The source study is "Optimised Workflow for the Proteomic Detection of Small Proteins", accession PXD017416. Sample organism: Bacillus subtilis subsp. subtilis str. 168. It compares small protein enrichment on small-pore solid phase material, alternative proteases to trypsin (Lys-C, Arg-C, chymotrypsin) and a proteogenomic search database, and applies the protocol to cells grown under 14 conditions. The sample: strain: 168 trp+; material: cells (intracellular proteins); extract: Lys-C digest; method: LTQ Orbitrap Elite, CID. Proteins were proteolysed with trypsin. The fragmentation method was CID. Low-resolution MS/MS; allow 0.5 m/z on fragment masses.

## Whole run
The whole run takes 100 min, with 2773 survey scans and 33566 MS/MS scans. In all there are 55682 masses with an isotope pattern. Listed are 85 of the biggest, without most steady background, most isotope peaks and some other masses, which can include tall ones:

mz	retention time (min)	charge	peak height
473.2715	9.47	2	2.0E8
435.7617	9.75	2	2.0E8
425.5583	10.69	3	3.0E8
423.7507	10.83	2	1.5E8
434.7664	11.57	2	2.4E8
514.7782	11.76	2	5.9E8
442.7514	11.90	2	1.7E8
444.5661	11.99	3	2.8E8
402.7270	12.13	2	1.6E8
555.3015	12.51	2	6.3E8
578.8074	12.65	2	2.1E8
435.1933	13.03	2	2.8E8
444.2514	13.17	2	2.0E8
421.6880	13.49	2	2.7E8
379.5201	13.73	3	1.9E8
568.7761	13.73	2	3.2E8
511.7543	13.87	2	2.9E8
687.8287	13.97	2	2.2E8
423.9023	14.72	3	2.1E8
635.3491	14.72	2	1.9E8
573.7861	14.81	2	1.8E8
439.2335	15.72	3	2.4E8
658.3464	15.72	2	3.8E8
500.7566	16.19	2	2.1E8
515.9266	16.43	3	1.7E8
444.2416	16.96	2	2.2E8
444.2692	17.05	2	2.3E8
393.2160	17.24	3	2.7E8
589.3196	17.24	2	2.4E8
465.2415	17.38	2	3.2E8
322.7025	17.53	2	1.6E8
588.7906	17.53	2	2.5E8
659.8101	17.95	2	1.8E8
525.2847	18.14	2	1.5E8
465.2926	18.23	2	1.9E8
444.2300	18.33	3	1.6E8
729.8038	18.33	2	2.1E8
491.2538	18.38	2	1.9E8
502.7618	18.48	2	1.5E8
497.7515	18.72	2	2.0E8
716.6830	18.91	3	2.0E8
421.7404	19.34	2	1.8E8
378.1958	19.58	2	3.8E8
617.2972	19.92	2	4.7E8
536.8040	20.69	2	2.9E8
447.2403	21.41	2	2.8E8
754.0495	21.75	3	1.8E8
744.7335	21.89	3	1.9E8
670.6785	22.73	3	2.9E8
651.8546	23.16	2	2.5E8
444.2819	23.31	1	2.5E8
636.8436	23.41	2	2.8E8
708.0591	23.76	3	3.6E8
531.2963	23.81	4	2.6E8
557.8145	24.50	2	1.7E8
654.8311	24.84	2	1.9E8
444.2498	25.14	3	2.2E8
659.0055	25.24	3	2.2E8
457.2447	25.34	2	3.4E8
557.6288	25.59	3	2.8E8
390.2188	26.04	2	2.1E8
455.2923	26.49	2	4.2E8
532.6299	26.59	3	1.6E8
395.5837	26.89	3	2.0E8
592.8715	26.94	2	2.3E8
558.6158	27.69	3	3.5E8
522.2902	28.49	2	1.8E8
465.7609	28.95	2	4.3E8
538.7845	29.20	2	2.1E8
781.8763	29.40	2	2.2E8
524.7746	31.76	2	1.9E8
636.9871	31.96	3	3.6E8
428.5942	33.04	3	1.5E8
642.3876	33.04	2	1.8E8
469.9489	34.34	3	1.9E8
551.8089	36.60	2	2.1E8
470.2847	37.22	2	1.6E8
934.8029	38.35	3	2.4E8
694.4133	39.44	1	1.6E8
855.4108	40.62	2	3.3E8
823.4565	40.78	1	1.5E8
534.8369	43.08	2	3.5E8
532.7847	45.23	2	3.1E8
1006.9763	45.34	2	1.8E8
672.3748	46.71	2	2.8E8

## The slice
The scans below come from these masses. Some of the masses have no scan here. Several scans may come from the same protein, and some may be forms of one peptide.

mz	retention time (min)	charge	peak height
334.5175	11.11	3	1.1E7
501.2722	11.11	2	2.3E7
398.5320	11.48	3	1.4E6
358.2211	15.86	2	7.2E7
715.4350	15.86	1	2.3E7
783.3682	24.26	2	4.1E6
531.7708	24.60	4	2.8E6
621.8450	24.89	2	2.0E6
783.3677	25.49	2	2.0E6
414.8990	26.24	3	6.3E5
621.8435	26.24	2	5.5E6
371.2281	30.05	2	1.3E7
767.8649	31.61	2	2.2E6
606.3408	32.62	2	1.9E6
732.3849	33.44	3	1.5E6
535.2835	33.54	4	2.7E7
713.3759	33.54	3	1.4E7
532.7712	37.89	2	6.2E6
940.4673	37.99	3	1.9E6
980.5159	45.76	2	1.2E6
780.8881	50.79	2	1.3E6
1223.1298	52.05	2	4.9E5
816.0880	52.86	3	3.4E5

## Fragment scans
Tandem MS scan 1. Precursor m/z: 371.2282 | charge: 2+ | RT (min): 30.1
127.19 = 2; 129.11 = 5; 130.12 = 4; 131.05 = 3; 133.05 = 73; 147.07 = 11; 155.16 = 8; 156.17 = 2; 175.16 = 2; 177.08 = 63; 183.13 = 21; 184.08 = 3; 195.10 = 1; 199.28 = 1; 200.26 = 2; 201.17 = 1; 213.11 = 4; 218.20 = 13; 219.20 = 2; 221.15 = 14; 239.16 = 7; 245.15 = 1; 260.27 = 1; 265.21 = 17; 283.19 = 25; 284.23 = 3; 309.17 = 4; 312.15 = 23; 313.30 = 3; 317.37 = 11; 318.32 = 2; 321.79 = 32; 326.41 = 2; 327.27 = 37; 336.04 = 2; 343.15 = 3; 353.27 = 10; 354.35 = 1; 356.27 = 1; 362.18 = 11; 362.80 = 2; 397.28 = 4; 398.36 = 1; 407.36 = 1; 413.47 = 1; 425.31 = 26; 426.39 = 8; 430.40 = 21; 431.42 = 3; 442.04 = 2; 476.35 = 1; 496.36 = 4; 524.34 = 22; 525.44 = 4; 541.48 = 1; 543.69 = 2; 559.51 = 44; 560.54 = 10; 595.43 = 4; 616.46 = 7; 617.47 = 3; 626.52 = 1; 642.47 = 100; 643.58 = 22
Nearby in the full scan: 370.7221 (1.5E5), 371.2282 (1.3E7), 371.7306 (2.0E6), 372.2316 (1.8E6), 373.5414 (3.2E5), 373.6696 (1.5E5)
Fragment annotation:
* 147.07 = y1 +K
* 218.20 = y2 +A
* 317.37 = y3 +V
* 430.40 = y4 +L
* 559.51 = y5 +E
* 616.46 = y6 +G
* 183.13 = b2 +[Delta:H(2)C(2)]-VG
* 312.15 = b3 +E
* 425.31 = b4 +L
* 524.34 = b5 +V
* 595.43 = b6 +A
* 129.11 = y1-H2O
* 200.26 = y2-H2O
* 155.16 = a2
* 397.28 = a4
* 496.36 = a5
* 362.18 = precursor-H2O++
* 426.39 = b4 isotope
* 431.42 = y4 isotope
* 525.44 = b5 isotope
* 560.54 = y5 isotope
* 617.47 = y6 isotope
Ranked matches:
- [Delta:H(2)C(2)]-VGELVAK (confidence 0.65)
From: Large ribosomal subunit protein uL18 (rplR, P46899), if the peptide is right

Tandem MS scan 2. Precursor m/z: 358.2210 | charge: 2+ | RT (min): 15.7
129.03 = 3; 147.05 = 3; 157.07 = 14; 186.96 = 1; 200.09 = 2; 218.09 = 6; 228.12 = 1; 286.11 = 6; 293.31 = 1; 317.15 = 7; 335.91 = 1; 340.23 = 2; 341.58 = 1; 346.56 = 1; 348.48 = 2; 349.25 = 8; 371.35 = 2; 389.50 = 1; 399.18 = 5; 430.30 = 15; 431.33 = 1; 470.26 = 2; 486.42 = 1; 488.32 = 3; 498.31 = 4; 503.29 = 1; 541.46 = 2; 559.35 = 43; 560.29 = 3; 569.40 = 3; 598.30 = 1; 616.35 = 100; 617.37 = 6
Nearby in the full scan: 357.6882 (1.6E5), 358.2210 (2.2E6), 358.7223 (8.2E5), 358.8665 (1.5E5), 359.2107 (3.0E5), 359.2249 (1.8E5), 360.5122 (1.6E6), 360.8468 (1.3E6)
Fragment annotation:
* 147.05 = y1 +K
* 218.09 = y2 +A
* 317.15 = y3 +V
* 430.30 = y4 +L
* 559.35 = y5 +E
* 616.35 = y6 +G
* 157.07 = b2 +VG
* 286.11 = b3 +E
* 399.18 = b4 +L
* 498.31 = b5 +V
* 569.40 = b6 +A
* 200.09 = y2-H2O
* 470.26 = a5
* 349.25 = precursor-H2O++
* 431.33 = y4 isotope
* 560.29 = y5 isotope
* 617.37 = y6 isotope
Ranked matches:
- VGELVAK (confidence 0.99)
From: Large ribosomal subunit protein uL18 (rplR, P46899)

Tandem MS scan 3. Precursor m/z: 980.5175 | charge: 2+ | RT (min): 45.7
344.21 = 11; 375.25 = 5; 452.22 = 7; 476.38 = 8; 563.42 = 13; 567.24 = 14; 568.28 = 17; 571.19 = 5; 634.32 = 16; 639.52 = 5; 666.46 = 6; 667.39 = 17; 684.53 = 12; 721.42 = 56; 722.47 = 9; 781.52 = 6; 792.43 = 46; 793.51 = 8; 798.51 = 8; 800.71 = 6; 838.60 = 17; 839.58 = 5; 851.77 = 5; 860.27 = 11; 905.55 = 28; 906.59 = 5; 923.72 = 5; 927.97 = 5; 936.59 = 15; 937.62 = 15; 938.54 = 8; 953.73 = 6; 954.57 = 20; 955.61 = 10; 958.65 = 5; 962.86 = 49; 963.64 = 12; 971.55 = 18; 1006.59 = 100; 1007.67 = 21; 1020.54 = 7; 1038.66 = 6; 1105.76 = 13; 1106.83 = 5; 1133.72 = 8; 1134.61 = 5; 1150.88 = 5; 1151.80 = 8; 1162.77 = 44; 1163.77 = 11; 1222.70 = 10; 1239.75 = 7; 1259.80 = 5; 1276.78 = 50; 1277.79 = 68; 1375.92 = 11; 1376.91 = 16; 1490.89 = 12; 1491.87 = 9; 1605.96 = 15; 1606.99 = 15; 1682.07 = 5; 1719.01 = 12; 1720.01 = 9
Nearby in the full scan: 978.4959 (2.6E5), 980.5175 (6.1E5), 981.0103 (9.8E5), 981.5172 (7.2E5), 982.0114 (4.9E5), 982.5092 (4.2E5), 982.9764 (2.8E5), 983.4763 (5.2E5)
Fragment annotation:
* 375.25 = y3 +LDK
* 476.38 = y4 +T
* 563.42 = y5 +S
* 634.32 = y6 +A
* 721.42 = y7 +S
* 792.43 = y8 +A
* 905.55 = y9 +L
* 1006.59 = y10 +T
* 1105.76 = y11 +V
* 1162.77 = y12 +G
* 1276.78 = y13 +N
* 1375.92 = y14 +V
* 1490.89 = y15 +D
* 1605.96 = y16 +D
* 1719.01 = y17 +I
* 860.27 = y17++
* 684.53 = b6
* 798.51 = b7 +N
* 954.57 = b9 +GV
* 1239.75 = b12 +TLA
* 1259.80 = y13-NH3
* 452.22 = b4-H2O
* 567.24 = b5-H2O
* 568.28 = b5-NH3
* 666.46 = b6-H2O
* 667.39 = b6-NH3
* 781.52 = b7-NH3
* 838.60 = b8-NH3
* 936.59 = b9-H2O
* 937.62 = b9-NH3
* 1038.66 = b10-NH3
* 1222.70 = b12-NH3
* 1682.07 = b17-NH3
* 971.55 = precursor-H2O++
* 722.47 = y7 isotope
* 793.51 = y8 isotope
* 839.58 = b8-NH3 isotope
* 906.59 = y9 isotope
* 938.54 = b9-NH3 isotope
* 955.61 = b9 isotope
* 1007.67 = y10 isotope
* 1106.83 = y11 isotope
* 1163.77 = y12 isotope
* 1491.87 = y15 isotope
* 1606.99 = y16 isotope
* 1720.01 = y17 isotope
Ranked matches:
- QIIDDVNGVTLASASTLDK (confidence 0.99)
From: Large ribosomal subunit protein uL18 (rplR, P46899)

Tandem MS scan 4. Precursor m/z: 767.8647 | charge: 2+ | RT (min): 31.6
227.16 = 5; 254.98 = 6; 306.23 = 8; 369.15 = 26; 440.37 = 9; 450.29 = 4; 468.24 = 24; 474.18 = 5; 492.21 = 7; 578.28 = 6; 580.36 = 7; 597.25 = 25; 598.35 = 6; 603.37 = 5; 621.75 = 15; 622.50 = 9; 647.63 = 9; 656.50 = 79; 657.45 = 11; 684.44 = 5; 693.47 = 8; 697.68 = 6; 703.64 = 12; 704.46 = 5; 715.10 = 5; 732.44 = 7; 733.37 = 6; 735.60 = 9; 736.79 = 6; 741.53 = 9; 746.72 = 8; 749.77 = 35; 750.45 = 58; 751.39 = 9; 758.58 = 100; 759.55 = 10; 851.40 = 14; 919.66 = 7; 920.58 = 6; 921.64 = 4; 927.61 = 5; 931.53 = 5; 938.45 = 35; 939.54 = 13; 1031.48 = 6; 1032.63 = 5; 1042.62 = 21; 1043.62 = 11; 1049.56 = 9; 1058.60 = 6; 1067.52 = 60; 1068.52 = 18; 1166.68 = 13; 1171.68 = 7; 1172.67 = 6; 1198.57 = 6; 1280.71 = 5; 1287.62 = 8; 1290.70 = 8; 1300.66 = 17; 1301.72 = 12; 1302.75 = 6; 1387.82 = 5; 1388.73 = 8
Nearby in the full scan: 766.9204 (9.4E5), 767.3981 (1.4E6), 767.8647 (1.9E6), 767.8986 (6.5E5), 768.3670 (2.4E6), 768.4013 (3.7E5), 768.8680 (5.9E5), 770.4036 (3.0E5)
Fragment annotation:
* 578.28 = y6
* 693.47 = y7 +D
* 750.45 = y8 +G
* 851.40 = y9 +T
* 938.45 = y10 +S
* 1067.52 = y11 +E
* 1166.68 = y12 +V
* 1280.71 = y13 +N
* 369.15 = b3 +[Delta:H(2)C(2)]-DLN
* 468.24 = b4 +V
* 597.25 = b5 +E
* 684.44 = b6 +S
* 1058.60 = b10
* 1287.62 = b13 +SAA
* 1388.73 = b14 +T
* 732.44 = y8-H2O
* 1049.56 = y11-H2O
* 450.29 = b4-H2O
* 580.36 = b5-NH3
* 1198.57 = b12-H2O
* 227.16 = a2
* 440.37 = a4
* 758.58 = precursor-H2O++
* 598.35 = b5 isotope
* 751.39 = y8 isotope
* 939.54 = y10 isotope
* 1068.52 = y11 isotope
Ranked matches:
- [Delta:H(2)C(2)]-DLNVESTGDTSAATK (confidence 0.85)
From: Large ribosomal subunit protein uL18 (rplR, P46899)

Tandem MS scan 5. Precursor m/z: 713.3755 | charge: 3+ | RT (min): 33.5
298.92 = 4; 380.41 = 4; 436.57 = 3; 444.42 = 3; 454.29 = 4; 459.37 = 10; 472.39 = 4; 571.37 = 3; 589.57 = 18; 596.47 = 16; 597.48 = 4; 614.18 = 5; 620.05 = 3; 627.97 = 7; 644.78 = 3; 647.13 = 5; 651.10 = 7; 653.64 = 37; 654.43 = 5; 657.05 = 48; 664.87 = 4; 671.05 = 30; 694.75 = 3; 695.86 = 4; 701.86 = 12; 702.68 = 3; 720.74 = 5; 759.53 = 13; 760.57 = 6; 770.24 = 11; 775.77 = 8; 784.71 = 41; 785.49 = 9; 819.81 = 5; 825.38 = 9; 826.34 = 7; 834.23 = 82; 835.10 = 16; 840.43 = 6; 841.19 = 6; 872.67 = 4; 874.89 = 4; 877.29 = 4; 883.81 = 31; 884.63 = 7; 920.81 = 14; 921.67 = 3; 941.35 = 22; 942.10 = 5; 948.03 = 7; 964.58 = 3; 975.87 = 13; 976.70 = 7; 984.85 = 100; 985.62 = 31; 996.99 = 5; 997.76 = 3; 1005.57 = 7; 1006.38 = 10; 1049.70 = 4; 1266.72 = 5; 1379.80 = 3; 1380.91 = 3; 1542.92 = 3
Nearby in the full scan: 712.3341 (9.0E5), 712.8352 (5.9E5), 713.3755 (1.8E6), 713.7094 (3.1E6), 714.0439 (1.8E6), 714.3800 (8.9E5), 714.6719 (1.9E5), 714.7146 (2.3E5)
Fragment annotation:
* 459.37 = y4
* 596.47 = y5 +H
* 298.92 = y5++
* 759.53 = y6 +Y
* 380.41 = y6++
* 872.67 = y7 +L
* 653.64 = y11++
* 784.71 = y13++ +FD
* 834.23 = y14++ +V
* 883.81 = y15++ +V
* 589.57 = y15+++
* 941.35 = y16++ +D
* 984.85 = y17++ +S
* 657.05 = y17+++
* 472.39 = b5
* 571.37 = b6 +V
* 1266.72 = b12
* 1379.80 = b13 +L
* 1542.92 = b14 +Y
* 840.43 = b15++ +H
* 701.86 = y12-H2O++
* 975.87 = y17-H2O++
* 454.29 = b5-H2O
* 825.38 = y14-H2O++ or y14-NH3++
* 597.48 = y5 isotope
* 760.57 = y6 isotope
Ranked matches:
- GISDVVFDRGGYLYHGRVK (confidence 0.99)
From: Large ribosomal subunit protein uL18 (rplR, P46899)

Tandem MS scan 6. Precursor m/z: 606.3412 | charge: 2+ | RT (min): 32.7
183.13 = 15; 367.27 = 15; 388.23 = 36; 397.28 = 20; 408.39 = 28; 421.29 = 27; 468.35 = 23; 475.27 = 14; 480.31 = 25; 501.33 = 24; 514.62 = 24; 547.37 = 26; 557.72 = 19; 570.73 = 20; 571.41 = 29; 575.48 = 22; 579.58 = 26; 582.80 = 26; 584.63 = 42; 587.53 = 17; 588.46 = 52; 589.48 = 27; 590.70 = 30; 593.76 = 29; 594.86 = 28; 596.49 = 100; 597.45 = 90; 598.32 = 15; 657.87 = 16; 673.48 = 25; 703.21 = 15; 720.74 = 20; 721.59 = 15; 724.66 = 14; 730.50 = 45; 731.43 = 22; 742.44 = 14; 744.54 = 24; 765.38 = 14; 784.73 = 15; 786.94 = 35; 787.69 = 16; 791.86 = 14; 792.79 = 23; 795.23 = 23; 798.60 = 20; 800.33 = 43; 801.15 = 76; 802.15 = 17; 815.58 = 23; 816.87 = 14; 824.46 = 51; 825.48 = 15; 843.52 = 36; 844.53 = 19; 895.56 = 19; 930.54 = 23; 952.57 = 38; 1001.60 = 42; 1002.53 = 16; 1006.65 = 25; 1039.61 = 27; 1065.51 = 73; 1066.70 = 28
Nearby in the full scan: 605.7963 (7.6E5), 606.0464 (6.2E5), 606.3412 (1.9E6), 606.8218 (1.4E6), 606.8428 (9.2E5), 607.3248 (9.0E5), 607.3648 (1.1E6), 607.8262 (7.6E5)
Fragment annotation:
* 388.23 = y4
* 673.48 = y6 +RE
* 744.54 = y7 +A
* 815.58 = y8 +A
* 408.39 = y8++
* 930.54 = y9 +D
* 1001.60 = y10 +A
* 501.33 = y10++
* 397.28 = b4
* 468.35 = b5 +A
* 824.46 = b8 +ARE
* 895.56 = b9 +A
* 952.57 = b10 +G
* 1065.51 = b11 +L
* 183.13 = a2
* 825.48 = b8 isotope
* 1002.53 = y10 isotope
* 1066.70 = b11 isotope
Ranked matches:
- [Delta:H(2)C(2)]-ALADAAREAGLK (confidence 0.80)
From: Large ribosomal subunit protein uL18 (rplR, P46899), if the peptide is right

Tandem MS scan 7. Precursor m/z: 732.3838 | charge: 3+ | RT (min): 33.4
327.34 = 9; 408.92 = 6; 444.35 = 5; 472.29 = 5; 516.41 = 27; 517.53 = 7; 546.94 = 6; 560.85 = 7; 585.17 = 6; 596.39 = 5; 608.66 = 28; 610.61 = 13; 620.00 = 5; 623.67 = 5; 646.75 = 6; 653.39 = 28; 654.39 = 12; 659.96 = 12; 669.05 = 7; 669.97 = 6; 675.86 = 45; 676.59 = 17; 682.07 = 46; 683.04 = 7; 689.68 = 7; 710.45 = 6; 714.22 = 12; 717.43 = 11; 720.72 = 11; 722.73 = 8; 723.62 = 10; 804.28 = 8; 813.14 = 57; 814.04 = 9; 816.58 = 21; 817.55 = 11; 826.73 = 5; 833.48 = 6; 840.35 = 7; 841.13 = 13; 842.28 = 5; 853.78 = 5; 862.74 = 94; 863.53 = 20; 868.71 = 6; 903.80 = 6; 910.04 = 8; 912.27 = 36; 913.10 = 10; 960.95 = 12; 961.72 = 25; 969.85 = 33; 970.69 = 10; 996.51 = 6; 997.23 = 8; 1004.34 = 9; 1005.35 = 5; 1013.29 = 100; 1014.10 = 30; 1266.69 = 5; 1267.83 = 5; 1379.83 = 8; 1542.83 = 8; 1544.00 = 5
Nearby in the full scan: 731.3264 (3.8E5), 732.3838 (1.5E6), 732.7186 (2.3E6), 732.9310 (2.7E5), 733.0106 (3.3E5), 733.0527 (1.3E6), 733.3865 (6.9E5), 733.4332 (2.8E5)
Fragment annotation: none made
Ranked matches: unidentified

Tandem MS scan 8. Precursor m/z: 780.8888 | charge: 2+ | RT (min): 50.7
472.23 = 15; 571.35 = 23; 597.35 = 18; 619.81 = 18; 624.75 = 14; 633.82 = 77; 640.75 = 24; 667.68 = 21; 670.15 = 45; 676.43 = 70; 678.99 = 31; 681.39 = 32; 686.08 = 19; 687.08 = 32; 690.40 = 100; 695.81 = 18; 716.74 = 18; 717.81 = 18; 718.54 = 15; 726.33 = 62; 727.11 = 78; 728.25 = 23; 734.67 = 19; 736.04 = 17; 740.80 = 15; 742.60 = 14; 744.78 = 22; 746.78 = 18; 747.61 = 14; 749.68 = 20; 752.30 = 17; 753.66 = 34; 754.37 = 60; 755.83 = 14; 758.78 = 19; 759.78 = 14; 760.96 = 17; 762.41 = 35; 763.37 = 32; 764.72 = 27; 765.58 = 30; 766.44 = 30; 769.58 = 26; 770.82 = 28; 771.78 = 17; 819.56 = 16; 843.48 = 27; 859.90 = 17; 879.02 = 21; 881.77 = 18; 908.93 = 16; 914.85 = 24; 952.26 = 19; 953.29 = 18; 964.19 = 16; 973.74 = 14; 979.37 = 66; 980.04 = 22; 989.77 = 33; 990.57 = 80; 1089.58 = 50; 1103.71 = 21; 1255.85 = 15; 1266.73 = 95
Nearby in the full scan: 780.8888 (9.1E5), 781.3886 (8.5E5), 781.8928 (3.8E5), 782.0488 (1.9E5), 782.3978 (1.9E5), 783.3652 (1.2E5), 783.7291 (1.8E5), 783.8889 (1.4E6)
Against scan 5, this peptide measures about 577.34 Da lighter. Recurring here: that scan's b5, b6 and b12.
Fragment annotation:
* 843.48 = y7
* 990.57 = y8 +F
* 1089.58 = y9 +V
* 472.23 = b5
* 571.35 = b6 +V
* 718.54 = b7 +F
* 1103.71 = b11
* 1266.73 = b12 +Y
Ranked matches:
- GISDVVFDRGGYLY (confidence 0.99)
From: Large ribosomal subunit protein uL18 (rplR, P46899)

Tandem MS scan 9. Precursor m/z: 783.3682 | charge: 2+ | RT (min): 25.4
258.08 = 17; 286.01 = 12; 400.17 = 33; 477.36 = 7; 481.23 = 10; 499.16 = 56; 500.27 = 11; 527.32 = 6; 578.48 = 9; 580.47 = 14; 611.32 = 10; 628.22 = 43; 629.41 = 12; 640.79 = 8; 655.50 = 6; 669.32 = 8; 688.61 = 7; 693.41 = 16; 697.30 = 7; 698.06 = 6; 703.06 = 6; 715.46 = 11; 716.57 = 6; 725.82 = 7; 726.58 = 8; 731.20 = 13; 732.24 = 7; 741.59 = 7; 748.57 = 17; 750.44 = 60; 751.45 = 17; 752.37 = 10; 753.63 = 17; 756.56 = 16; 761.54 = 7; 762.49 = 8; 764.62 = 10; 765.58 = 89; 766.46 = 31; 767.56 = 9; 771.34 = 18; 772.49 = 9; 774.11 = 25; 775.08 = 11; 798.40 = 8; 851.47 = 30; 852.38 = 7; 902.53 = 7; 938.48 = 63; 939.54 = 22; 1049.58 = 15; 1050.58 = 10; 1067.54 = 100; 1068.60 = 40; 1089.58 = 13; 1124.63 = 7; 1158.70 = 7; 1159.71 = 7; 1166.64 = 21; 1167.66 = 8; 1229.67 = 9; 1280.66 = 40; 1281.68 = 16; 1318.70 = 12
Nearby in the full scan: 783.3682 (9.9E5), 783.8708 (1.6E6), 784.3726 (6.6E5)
Fragment annotation:
* 477.36 = y5
* 578.48 = y6 +T
* 693.41 = y7 +D
* 750.44 = y8 +G
* 851.47 = y9 +T
* 938.48 = y10 +S
* 1067.54 = y11 +E
* 1166.64 = y12 +V
* 1280.66 = y13 +N
* 640.79 = y13++
* 400.17 = b3 +[Carbamidomethyl]-DLN
* 499.16 = b4 +V
* 628.22 = b5 +E
* 715.46 = b6 +S
* 1089.58 = b10
* 1318.70 = b13 +SAA
* 1049.58 = y11-H2O
* 481.23 = b4-H2O
* 611.32 = b5-NH3
* 798.40 = b7-H2O
* 1229.67 = b12-H2O
* 258.08 = a2
* 500.27 = b4 isotope
* 629.41 = b5 isotope
* 716.57 = b6 isotope
* 751.45 = y8 isotope
* 852.38 = y9 isotope
* 939.54 = y10 isotope
* 1050.58 = y11-H2O isotope
* 1068.60 = y11 isotope
* 1167.66 = y12 isotope
* 1281.68 = y13 isotope
Ranked matches:
- [Carbamidomethyl]-DLNVESTGDTSAATK (confidence 0.50)
- D[Carbamidomethyl]LNVESTGDTSAATK (confidence 0.15)
From: Large ribosomal subunit protein uL18 (rplR, P46899), if the peptide is right

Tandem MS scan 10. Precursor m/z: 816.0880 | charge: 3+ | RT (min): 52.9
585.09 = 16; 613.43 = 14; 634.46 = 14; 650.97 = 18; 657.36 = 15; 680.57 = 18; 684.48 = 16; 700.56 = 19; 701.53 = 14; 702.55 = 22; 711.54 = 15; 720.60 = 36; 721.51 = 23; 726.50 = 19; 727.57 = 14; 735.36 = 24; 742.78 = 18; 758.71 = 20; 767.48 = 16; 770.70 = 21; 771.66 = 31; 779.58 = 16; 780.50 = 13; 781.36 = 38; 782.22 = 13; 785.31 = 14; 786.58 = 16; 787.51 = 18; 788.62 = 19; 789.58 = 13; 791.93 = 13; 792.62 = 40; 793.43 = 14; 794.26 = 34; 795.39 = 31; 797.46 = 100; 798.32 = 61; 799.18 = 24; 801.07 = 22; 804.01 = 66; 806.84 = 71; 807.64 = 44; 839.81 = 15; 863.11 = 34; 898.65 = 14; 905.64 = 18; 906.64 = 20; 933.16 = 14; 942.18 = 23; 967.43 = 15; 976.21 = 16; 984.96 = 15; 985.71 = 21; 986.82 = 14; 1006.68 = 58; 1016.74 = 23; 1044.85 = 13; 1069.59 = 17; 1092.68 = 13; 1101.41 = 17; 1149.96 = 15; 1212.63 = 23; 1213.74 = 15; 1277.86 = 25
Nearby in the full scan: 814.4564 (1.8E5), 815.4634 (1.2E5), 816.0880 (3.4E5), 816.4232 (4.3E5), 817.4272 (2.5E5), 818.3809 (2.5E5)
Fragment annotation:
* 634.46 = y6
* 792.62 = y8 +AS
* 905.64 = y9 +L
* 1006.68 = y10 +T
* 1277.86 = y13 +N[Deamidated]GV
* 804.01 = y16++ +DDV
* 1016.74 = y20++
* 613.43 = b5
* 726.50 = b6 +I
* 1069.59 = b9 +IDD
* 585.09 = b10++ +V
* 720.60 = b13++ +N[Deamidated]GV
* 863.11 = b16++ +TLA
* 906.64 = b17++ +S
* 942.18 = b18++ +A
* 985.71 = b19++ +S
* 1092.68 = b21++ +TL
* 793.43 = y8 isotope
Ranked matches:
- HIYAQIIDDVN[Deamidated]GVTLASASTLDK selected as M+1 (confidence 0.90)
From: Large ribosomal subunit protein uL18 (rplR, P46899)

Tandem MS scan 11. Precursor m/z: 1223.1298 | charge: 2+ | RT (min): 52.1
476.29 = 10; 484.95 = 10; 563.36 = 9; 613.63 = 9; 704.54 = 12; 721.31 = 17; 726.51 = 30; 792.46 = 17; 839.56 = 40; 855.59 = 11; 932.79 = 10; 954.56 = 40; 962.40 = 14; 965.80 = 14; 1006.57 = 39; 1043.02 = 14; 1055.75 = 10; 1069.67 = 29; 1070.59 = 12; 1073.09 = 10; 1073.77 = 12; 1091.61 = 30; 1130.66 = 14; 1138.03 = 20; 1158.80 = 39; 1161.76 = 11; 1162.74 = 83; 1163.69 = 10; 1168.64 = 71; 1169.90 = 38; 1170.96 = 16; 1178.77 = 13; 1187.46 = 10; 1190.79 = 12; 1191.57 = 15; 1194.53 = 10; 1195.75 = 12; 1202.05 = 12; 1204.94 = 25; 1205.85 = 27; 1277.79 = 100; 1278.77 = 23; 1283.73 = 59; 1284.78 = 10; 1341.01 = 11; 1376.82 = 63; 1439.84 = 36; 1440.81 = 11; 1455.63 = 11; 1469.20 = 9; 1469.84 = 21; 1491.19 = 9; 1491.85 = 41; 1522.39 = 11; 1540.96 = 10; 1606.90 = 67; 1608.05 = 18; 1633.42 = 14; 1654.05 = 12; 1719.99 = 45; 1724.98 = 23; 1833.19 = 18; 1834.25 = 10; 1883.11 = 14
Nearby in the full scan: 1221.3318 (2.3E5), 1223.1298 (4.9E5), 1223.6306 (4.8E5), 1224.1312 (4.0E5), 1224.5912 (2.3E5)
Compared with scan 3, the neutral mass is about 485.22 Da heavier. Shared peaks include that scan's y4, y5, y8, y10 and y12. Moved by the same mass: that scan's b7 to 1283.73 (b11 here), b9 to 1439.84 (b13 here), b12 to 1724.98 (b16 here).
Fragment annotation:
* 476.29 = y4
* 563.36 = y5 +S
* 792.46 = y8 +ASA
* 1006.57 = y10 +TL
* 1162.74 = y12 +GV
* 1277.79 = y13 +N[Deamidated]
* 1376.82 = y14 +V
* 1491.85 = y15 +D
* 1606.90 = y16 +D
* 1719.99 = y17 +I
* 1833.19 = y18 +I
* 726.51 = b6
* 839.56 = b7 +I
* 954.56 = b8 +D
* 1069.67 = b9 +D
* 1168.64 = b10 +V
* 1283.73 = b11 +N[Deamidated]
* 1439.84 = b13 +GV
* 1540.96 = b14 +T
* 1654.05 = b15 +L
* 1724.98 = b16 +A
* 1883.11 = b18 +SA
* 704.54 = y7-NH3
* 1070.59 = b9 isotope
* 1163.69 = y12 isotope
* 1278.77 = y13 isotope
* 1284.78 = b11 isotope
* 1440.81 = b13 isotope
* 1608.05 = y16 isotope
* 1834.25 = y18 isotope
Ranked matches:
- HIYAQIIDDVN[Deamidated]GVTLASASTLDK (confidence 0.99)
From: Large ribosomal subunit protein uL18 (rplR, P46899)

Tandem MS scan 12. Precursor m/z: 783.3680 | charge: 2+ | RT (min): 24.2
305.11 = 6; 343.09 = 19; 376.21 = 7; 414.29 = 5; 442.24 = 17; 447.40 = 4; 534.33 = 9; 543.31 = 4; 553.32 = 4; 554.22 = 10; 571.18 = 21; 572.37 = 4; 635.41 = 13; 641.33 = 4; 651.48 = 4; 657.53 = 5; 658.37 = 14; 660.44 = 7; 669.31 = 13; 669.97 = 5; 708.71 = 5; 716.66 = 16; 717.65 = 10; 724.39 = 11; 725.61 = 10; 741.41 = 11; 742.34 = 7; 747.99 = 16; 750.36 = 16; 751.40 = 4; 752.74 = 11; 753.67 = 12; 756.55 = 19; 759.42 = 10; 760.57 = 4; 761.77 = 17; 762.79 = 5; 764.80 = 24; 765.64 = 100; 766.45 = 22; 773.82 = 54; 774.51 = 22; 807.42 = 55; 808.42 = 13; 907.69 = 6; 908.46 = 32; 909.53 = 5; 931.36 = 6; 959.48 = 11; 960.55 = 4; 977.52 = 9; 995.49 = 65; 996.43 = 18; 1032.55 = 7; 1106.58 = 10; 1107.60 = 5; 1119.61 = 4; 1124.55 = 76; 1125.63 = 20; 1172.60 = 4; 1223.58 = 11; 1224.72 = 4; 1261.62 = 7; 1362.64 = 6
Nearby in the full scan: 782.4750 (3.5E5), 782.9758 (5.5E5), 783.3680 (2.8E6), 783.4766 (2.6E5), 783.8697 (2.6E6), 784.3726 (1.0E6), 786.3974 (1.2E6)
Fragment annotation: none made
Ranked matches: unassigned

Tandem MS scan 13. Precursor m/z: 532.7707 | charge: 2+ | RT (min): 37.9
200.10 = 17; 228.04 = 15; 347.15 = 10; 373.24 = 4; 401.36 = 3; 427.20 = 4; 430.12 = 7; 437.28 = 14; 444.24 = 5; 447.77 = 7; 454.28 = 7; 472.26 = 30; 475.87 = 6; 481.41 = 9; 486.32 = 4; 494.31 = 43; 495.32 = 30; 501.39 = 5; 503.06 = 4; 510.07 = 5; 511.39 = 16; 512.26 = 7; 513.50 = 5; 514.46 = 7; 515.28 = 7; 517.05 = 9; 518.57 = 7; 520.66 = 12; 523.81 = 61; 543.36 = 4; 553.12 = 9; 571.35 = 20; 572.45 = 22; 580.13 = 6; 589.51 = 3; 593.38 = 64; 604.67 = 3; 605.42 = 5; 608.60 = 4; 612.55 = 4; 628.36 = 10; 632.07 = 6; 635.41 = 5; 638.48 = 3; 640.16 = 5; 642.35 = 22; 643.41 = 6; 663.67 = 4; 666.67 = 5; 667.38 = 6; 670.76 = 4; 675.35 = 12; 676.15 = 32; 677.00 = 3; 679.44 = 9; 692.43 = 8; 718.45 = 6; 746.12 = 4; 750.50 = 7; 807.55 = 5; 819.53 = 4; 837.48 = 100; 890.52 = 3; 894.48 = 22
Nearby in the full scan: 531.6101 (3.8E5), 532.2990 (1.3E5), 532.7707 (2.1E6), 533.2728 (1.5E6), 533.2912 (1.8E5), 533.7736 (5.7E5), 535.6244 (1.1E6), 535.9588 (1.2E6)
Compared with scan 8, this peptide measures about 496.24 Da lighter. Shared peaks include scan 8's b5, b6 and b7. Shifted by that mass: that scan's y7 to 347.15 (y2 here), y8 to 494.31 (y3 here), y9 to 593.38 (y4 here).
Fragment annotation:
* 347.15 = y2 +D[Carbamidomethyl]R
* 494.31 = y3 +F
* 593.38 = y4 +V
* 692.43 = y5 +V
* 894.48 = y7 +SD
* 447.77 = y7++
* 373.24 = b4
* 472.26 = b5 +V
* 571.35 = b6 +V
* 718.45 = b7 +F
* 890.52 = b8 +D[Carbamidomethyl]
* 675.35 = y5-NH3
* 454.28 = b5-H2O
* 444.24 = a5
* 543.36 = a6
* 523.81 = precursor-H2O++
Ranked matches:
- GISDVVFD[Carbamidomethyl]R (confidence 0.90)
From: Large ribosomal subunit protein uL18 (rplR, P46899)

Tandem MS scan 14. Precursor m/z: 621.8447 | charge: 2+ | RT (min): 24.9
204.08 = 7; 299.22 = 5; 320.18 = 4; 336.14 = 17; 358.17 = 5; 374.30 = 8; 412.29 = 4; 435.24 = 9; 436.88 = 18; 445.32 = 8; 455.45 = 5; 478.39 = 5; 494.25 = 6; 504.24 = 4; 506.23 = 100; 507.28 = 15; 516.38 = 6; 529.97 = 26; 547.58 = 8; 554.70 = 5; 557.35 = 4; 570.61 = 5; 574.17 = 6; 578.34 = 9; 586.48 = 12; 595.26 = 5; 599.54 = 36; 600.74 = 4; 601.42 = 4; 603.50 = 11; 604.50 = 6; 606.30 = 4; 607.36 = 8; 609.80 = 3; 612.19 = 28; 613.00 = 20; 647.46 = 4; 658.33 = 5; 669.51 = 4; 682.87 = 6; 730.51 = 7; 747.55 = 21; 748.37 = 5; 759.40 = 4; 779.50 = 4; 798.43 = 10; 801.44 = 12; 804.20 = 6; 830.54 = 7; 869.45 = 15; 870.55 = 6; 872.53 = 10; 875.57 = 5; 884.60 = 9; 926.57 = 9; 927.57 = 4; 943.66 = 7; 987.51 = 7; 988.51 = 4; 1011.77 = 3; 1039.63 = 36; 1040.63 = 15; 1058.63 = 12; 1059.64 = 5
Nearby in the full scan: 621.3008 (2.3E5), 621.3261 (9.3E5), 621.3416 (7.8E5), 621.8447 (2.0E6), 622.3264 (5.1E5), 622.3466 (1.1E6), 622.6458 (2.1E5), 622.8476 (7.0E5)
Fragment annotation: none made
Ranked matches: unidentified

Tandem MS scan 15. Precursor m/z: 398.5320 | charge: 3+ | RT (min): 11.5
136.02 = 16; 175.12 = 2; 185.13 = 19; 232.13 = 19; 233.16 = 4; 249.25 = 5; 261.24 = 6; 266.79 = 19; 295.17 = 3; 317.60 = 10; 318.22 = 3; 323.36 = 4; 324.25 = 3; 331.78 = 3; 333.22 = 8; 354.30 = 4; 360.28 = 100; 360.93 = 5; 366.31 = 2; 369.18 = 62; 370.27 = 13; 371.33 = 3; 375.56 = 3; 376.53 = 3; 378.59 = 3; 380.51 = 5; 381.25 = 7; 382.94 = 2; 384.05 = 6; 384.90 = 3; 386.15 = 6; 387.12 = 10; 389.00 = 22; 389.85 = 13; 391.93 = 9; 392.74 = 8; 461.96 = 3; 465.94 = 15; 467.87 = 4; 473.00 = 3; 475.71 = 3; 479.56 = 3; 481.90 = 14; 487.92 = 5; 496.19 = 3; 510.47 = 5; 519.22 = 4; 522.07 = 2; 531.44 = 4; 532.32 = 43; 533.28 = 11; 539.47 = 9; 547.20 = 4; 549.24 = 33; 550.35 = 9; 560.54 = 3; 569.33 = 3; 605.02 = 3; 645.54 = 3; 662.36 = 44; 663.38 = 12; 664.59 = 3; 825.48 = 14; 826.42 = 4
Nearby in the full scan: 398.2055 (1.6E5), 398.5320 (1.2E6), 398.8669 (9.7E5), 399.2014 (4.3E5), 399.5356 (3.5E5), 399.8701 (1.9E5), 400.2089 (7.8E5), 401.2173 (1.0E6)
Fragment annotation:
* 175.12 = y1 +R
* 232.13 = y2 +G
* 369.18 = y3 +H
* 185.13 = y3++
* 532.32 = y4 +Y
* 360.28 = y9+++
* 386.15 = b4
* 549.24 = b5 +Y
* 662.36 = b6 +L
* 331.78 = b6++
* 825.48 = b7 +Y
* 481.90 = b8++ +H
* 266.79 = y4++ or b5-NH3++
* 136.02 = imm Y
* 370.27 = y3 isotope
* 533.28 = y4 isotope
* 550.35 = b5 isotope
* 663.38 = b6 isotope
* 826.42 = b7 isotope
Ranked matches:
- DRGGYLYHGR (confidence 0.99)
From: Large ribosomal subunit protein uL18 (rplR, P46899)

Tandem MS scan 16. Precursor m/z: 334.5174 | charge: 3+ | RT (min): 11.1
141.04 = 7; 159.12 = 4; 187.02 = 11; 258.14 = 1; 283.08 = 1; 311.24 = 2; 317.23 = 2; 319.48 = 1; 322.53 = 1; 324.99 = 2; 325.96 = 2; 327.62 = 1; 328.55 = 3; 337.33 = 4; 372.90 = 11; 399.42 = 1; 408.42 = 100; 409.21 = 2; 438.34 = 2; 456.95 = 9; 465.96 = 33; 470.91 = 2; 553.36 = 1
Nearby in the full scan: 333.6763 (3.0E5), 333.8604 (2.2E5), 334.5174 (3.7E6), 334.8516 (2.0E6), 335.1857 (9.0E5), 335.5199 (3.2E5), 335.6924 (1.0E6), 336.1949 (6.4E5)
Fragment annotation:
* 317.23 = y3 +GLK
* 337.33 = y6++ +REA
* 372.90 = y7++ +A
* 408.42 = y8++ +A
* 465.96 = y9++ +D
* 187.02 = b2 +AD
* 456.95 = y9-H2O++
Ranked matches:
- ADAAREAGLK (confidence 0.99)
From: Large ribosomal subunit protein uL18 (rplR, P46899)

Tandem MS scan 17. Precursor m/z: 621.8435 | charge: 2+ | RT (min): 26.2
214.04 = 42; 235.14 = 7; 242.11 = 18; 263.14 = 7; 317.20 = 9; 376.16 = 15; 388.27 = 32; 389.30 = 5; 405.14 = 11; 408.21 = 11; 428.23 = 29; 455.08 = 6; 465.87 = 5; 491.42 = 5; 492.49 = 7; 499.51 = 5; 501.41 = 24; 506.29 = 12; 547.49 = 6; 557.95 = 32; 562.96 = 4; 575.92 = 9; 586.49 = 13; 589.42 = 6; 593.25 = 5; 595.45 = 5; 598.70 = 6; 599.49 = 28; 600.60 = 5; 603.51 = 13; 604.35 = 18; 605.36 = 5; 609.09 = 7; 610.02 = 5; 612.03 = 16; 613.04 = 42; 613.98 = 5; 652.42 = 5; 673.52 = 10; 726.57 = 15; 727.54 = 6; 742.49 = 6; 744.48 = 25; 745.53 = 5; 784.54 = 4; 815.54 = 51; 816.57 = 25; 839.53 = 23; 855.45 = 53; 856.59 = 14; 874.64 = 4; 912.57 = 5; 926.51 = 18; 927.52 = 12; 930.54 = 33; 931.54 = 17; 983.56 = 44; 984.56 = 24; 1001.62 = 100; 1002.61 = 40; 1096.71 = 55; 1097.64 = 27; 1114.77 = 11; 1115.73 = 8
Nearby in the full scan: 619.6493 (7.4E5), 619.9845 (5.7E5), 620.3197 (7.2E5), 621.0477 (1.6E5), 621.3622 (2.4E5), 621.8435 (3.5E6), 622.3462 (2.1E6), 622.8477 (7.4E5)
Compared with scan 16, this peptide measures about 241.14 Da heavier. Shared peaks include scan 16's y3, y8++ and y9++. Shifted by that mass: that scan's b2 to 428.23 (b4 here).
Fragment annotation:
* 317.20 = y3 +GLK
* 388.27 = y4 +A
* 673.52 = y6 +RE
* 744.48 = y7 +A
* 815.54 = y8 +A
* 408.21 = y8++
* 930.54 = y9 +D
* 465.87 = y9++
* 1001.62 = y10 +A
* 501.41 = y10++
* 1114.77 = y11 +L
* 557.95 = y11++
* 242.11 = b2 +[Carbamidomethyl]-AL
* 428.23 = b4 +AD
* 726.57 = b7 +AAR
* 855.45 = b8 +E
* 926.51 = b9 +A
* 983.56 = b10 +G
* 1096.71 = b11 +L
* 912.57 = y9-H2O
* 214.04 = a2
* 613.04 = precursor-H2O++
* 389.30 = y4 isotope
* 745.53 = y7 isotope
* 816.57 = y8 isotope
* 856.59 = b8 isotope
* 927.52 = b9 isotope
* 931.54 = y9 isotope
* 1002.61 = y10 isotope
* 1115.73 = y11 isotope
Ranked matches:
- [Carbamidomethyl]-ALADAAREAGLK (confidence 0.85)
From: Large ribosomal subunit protein uL18 (rplR, P46899)

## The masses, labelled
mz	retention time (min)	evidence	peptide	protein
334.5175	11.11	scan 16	ADAAREAGLK	rplR
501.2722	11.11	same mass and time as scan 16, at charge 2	ADAAREAGLK	rplR
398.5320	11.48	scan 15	DRGGYLYHGR	rplR
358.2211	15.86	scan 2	VGELVAK	rplR
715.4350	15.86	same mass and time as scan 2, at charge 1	VGELVAK	rplR
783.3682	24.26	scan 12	unassigned	-
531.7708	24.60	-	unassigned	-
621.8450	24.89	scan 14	unassigned	-
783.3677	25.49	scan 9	[Carbamidomethyl]-DLNVESTGDTSAATK (only a guess)	rplR, if the peptide is right
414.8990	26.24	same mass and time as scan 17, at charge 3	[Carbamidomethyl]-ALADAAREAGLK	rplR
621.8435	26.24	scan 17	[Carbamidomethyl]-ALADAAREAGLK	rplR
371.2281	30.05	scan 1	[Delta:H(2)C(2)]-VGELVAK (uncertain)	rplR, if the peptide is right
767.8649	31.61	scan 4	[Delta:H(2)C(2)]-DLNVESTGDTSAATK	rplR
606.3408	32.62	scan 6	[Delta:H(2)C(2)]-ALADAAREAGLK (uncertain)	rplR, if the peptide is right
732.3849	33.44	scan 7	unassigned	-
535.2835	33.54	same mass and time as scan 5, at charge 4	GISDVVFDRGGYLYHGRVK	rplR
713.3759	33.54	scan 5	GISDVVFDRGGYLYHGRVK	rplR
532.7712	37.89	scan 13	GISDVVFD[Carbamidomethyl]R	rplR
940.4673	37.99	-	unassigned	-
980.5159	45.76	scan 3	QIIDDVNGVTLASASTLDK	rplR
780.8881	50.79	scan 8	GISDVVFDRGGYLY	rplR
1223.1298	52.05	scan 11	HIYAQIIDDVN[Deamidated]GVTLASASTLDK	rplR
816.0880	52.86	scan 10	HIYAQIIDDVN[Deamidated]GVTLASASTLDK selected as M+1	rplR

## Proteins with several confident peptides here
- Scans 2, 3, 4, 5, 8, 10, 11, 13, 15, 16 and 17: 10 peptides of Large ribosomal subunit protein uL18 (rplR, P46899). These scans cover residues 39-83 and 89-119 of its 120 residues. Scans 1, 6 and 9 may belong here too.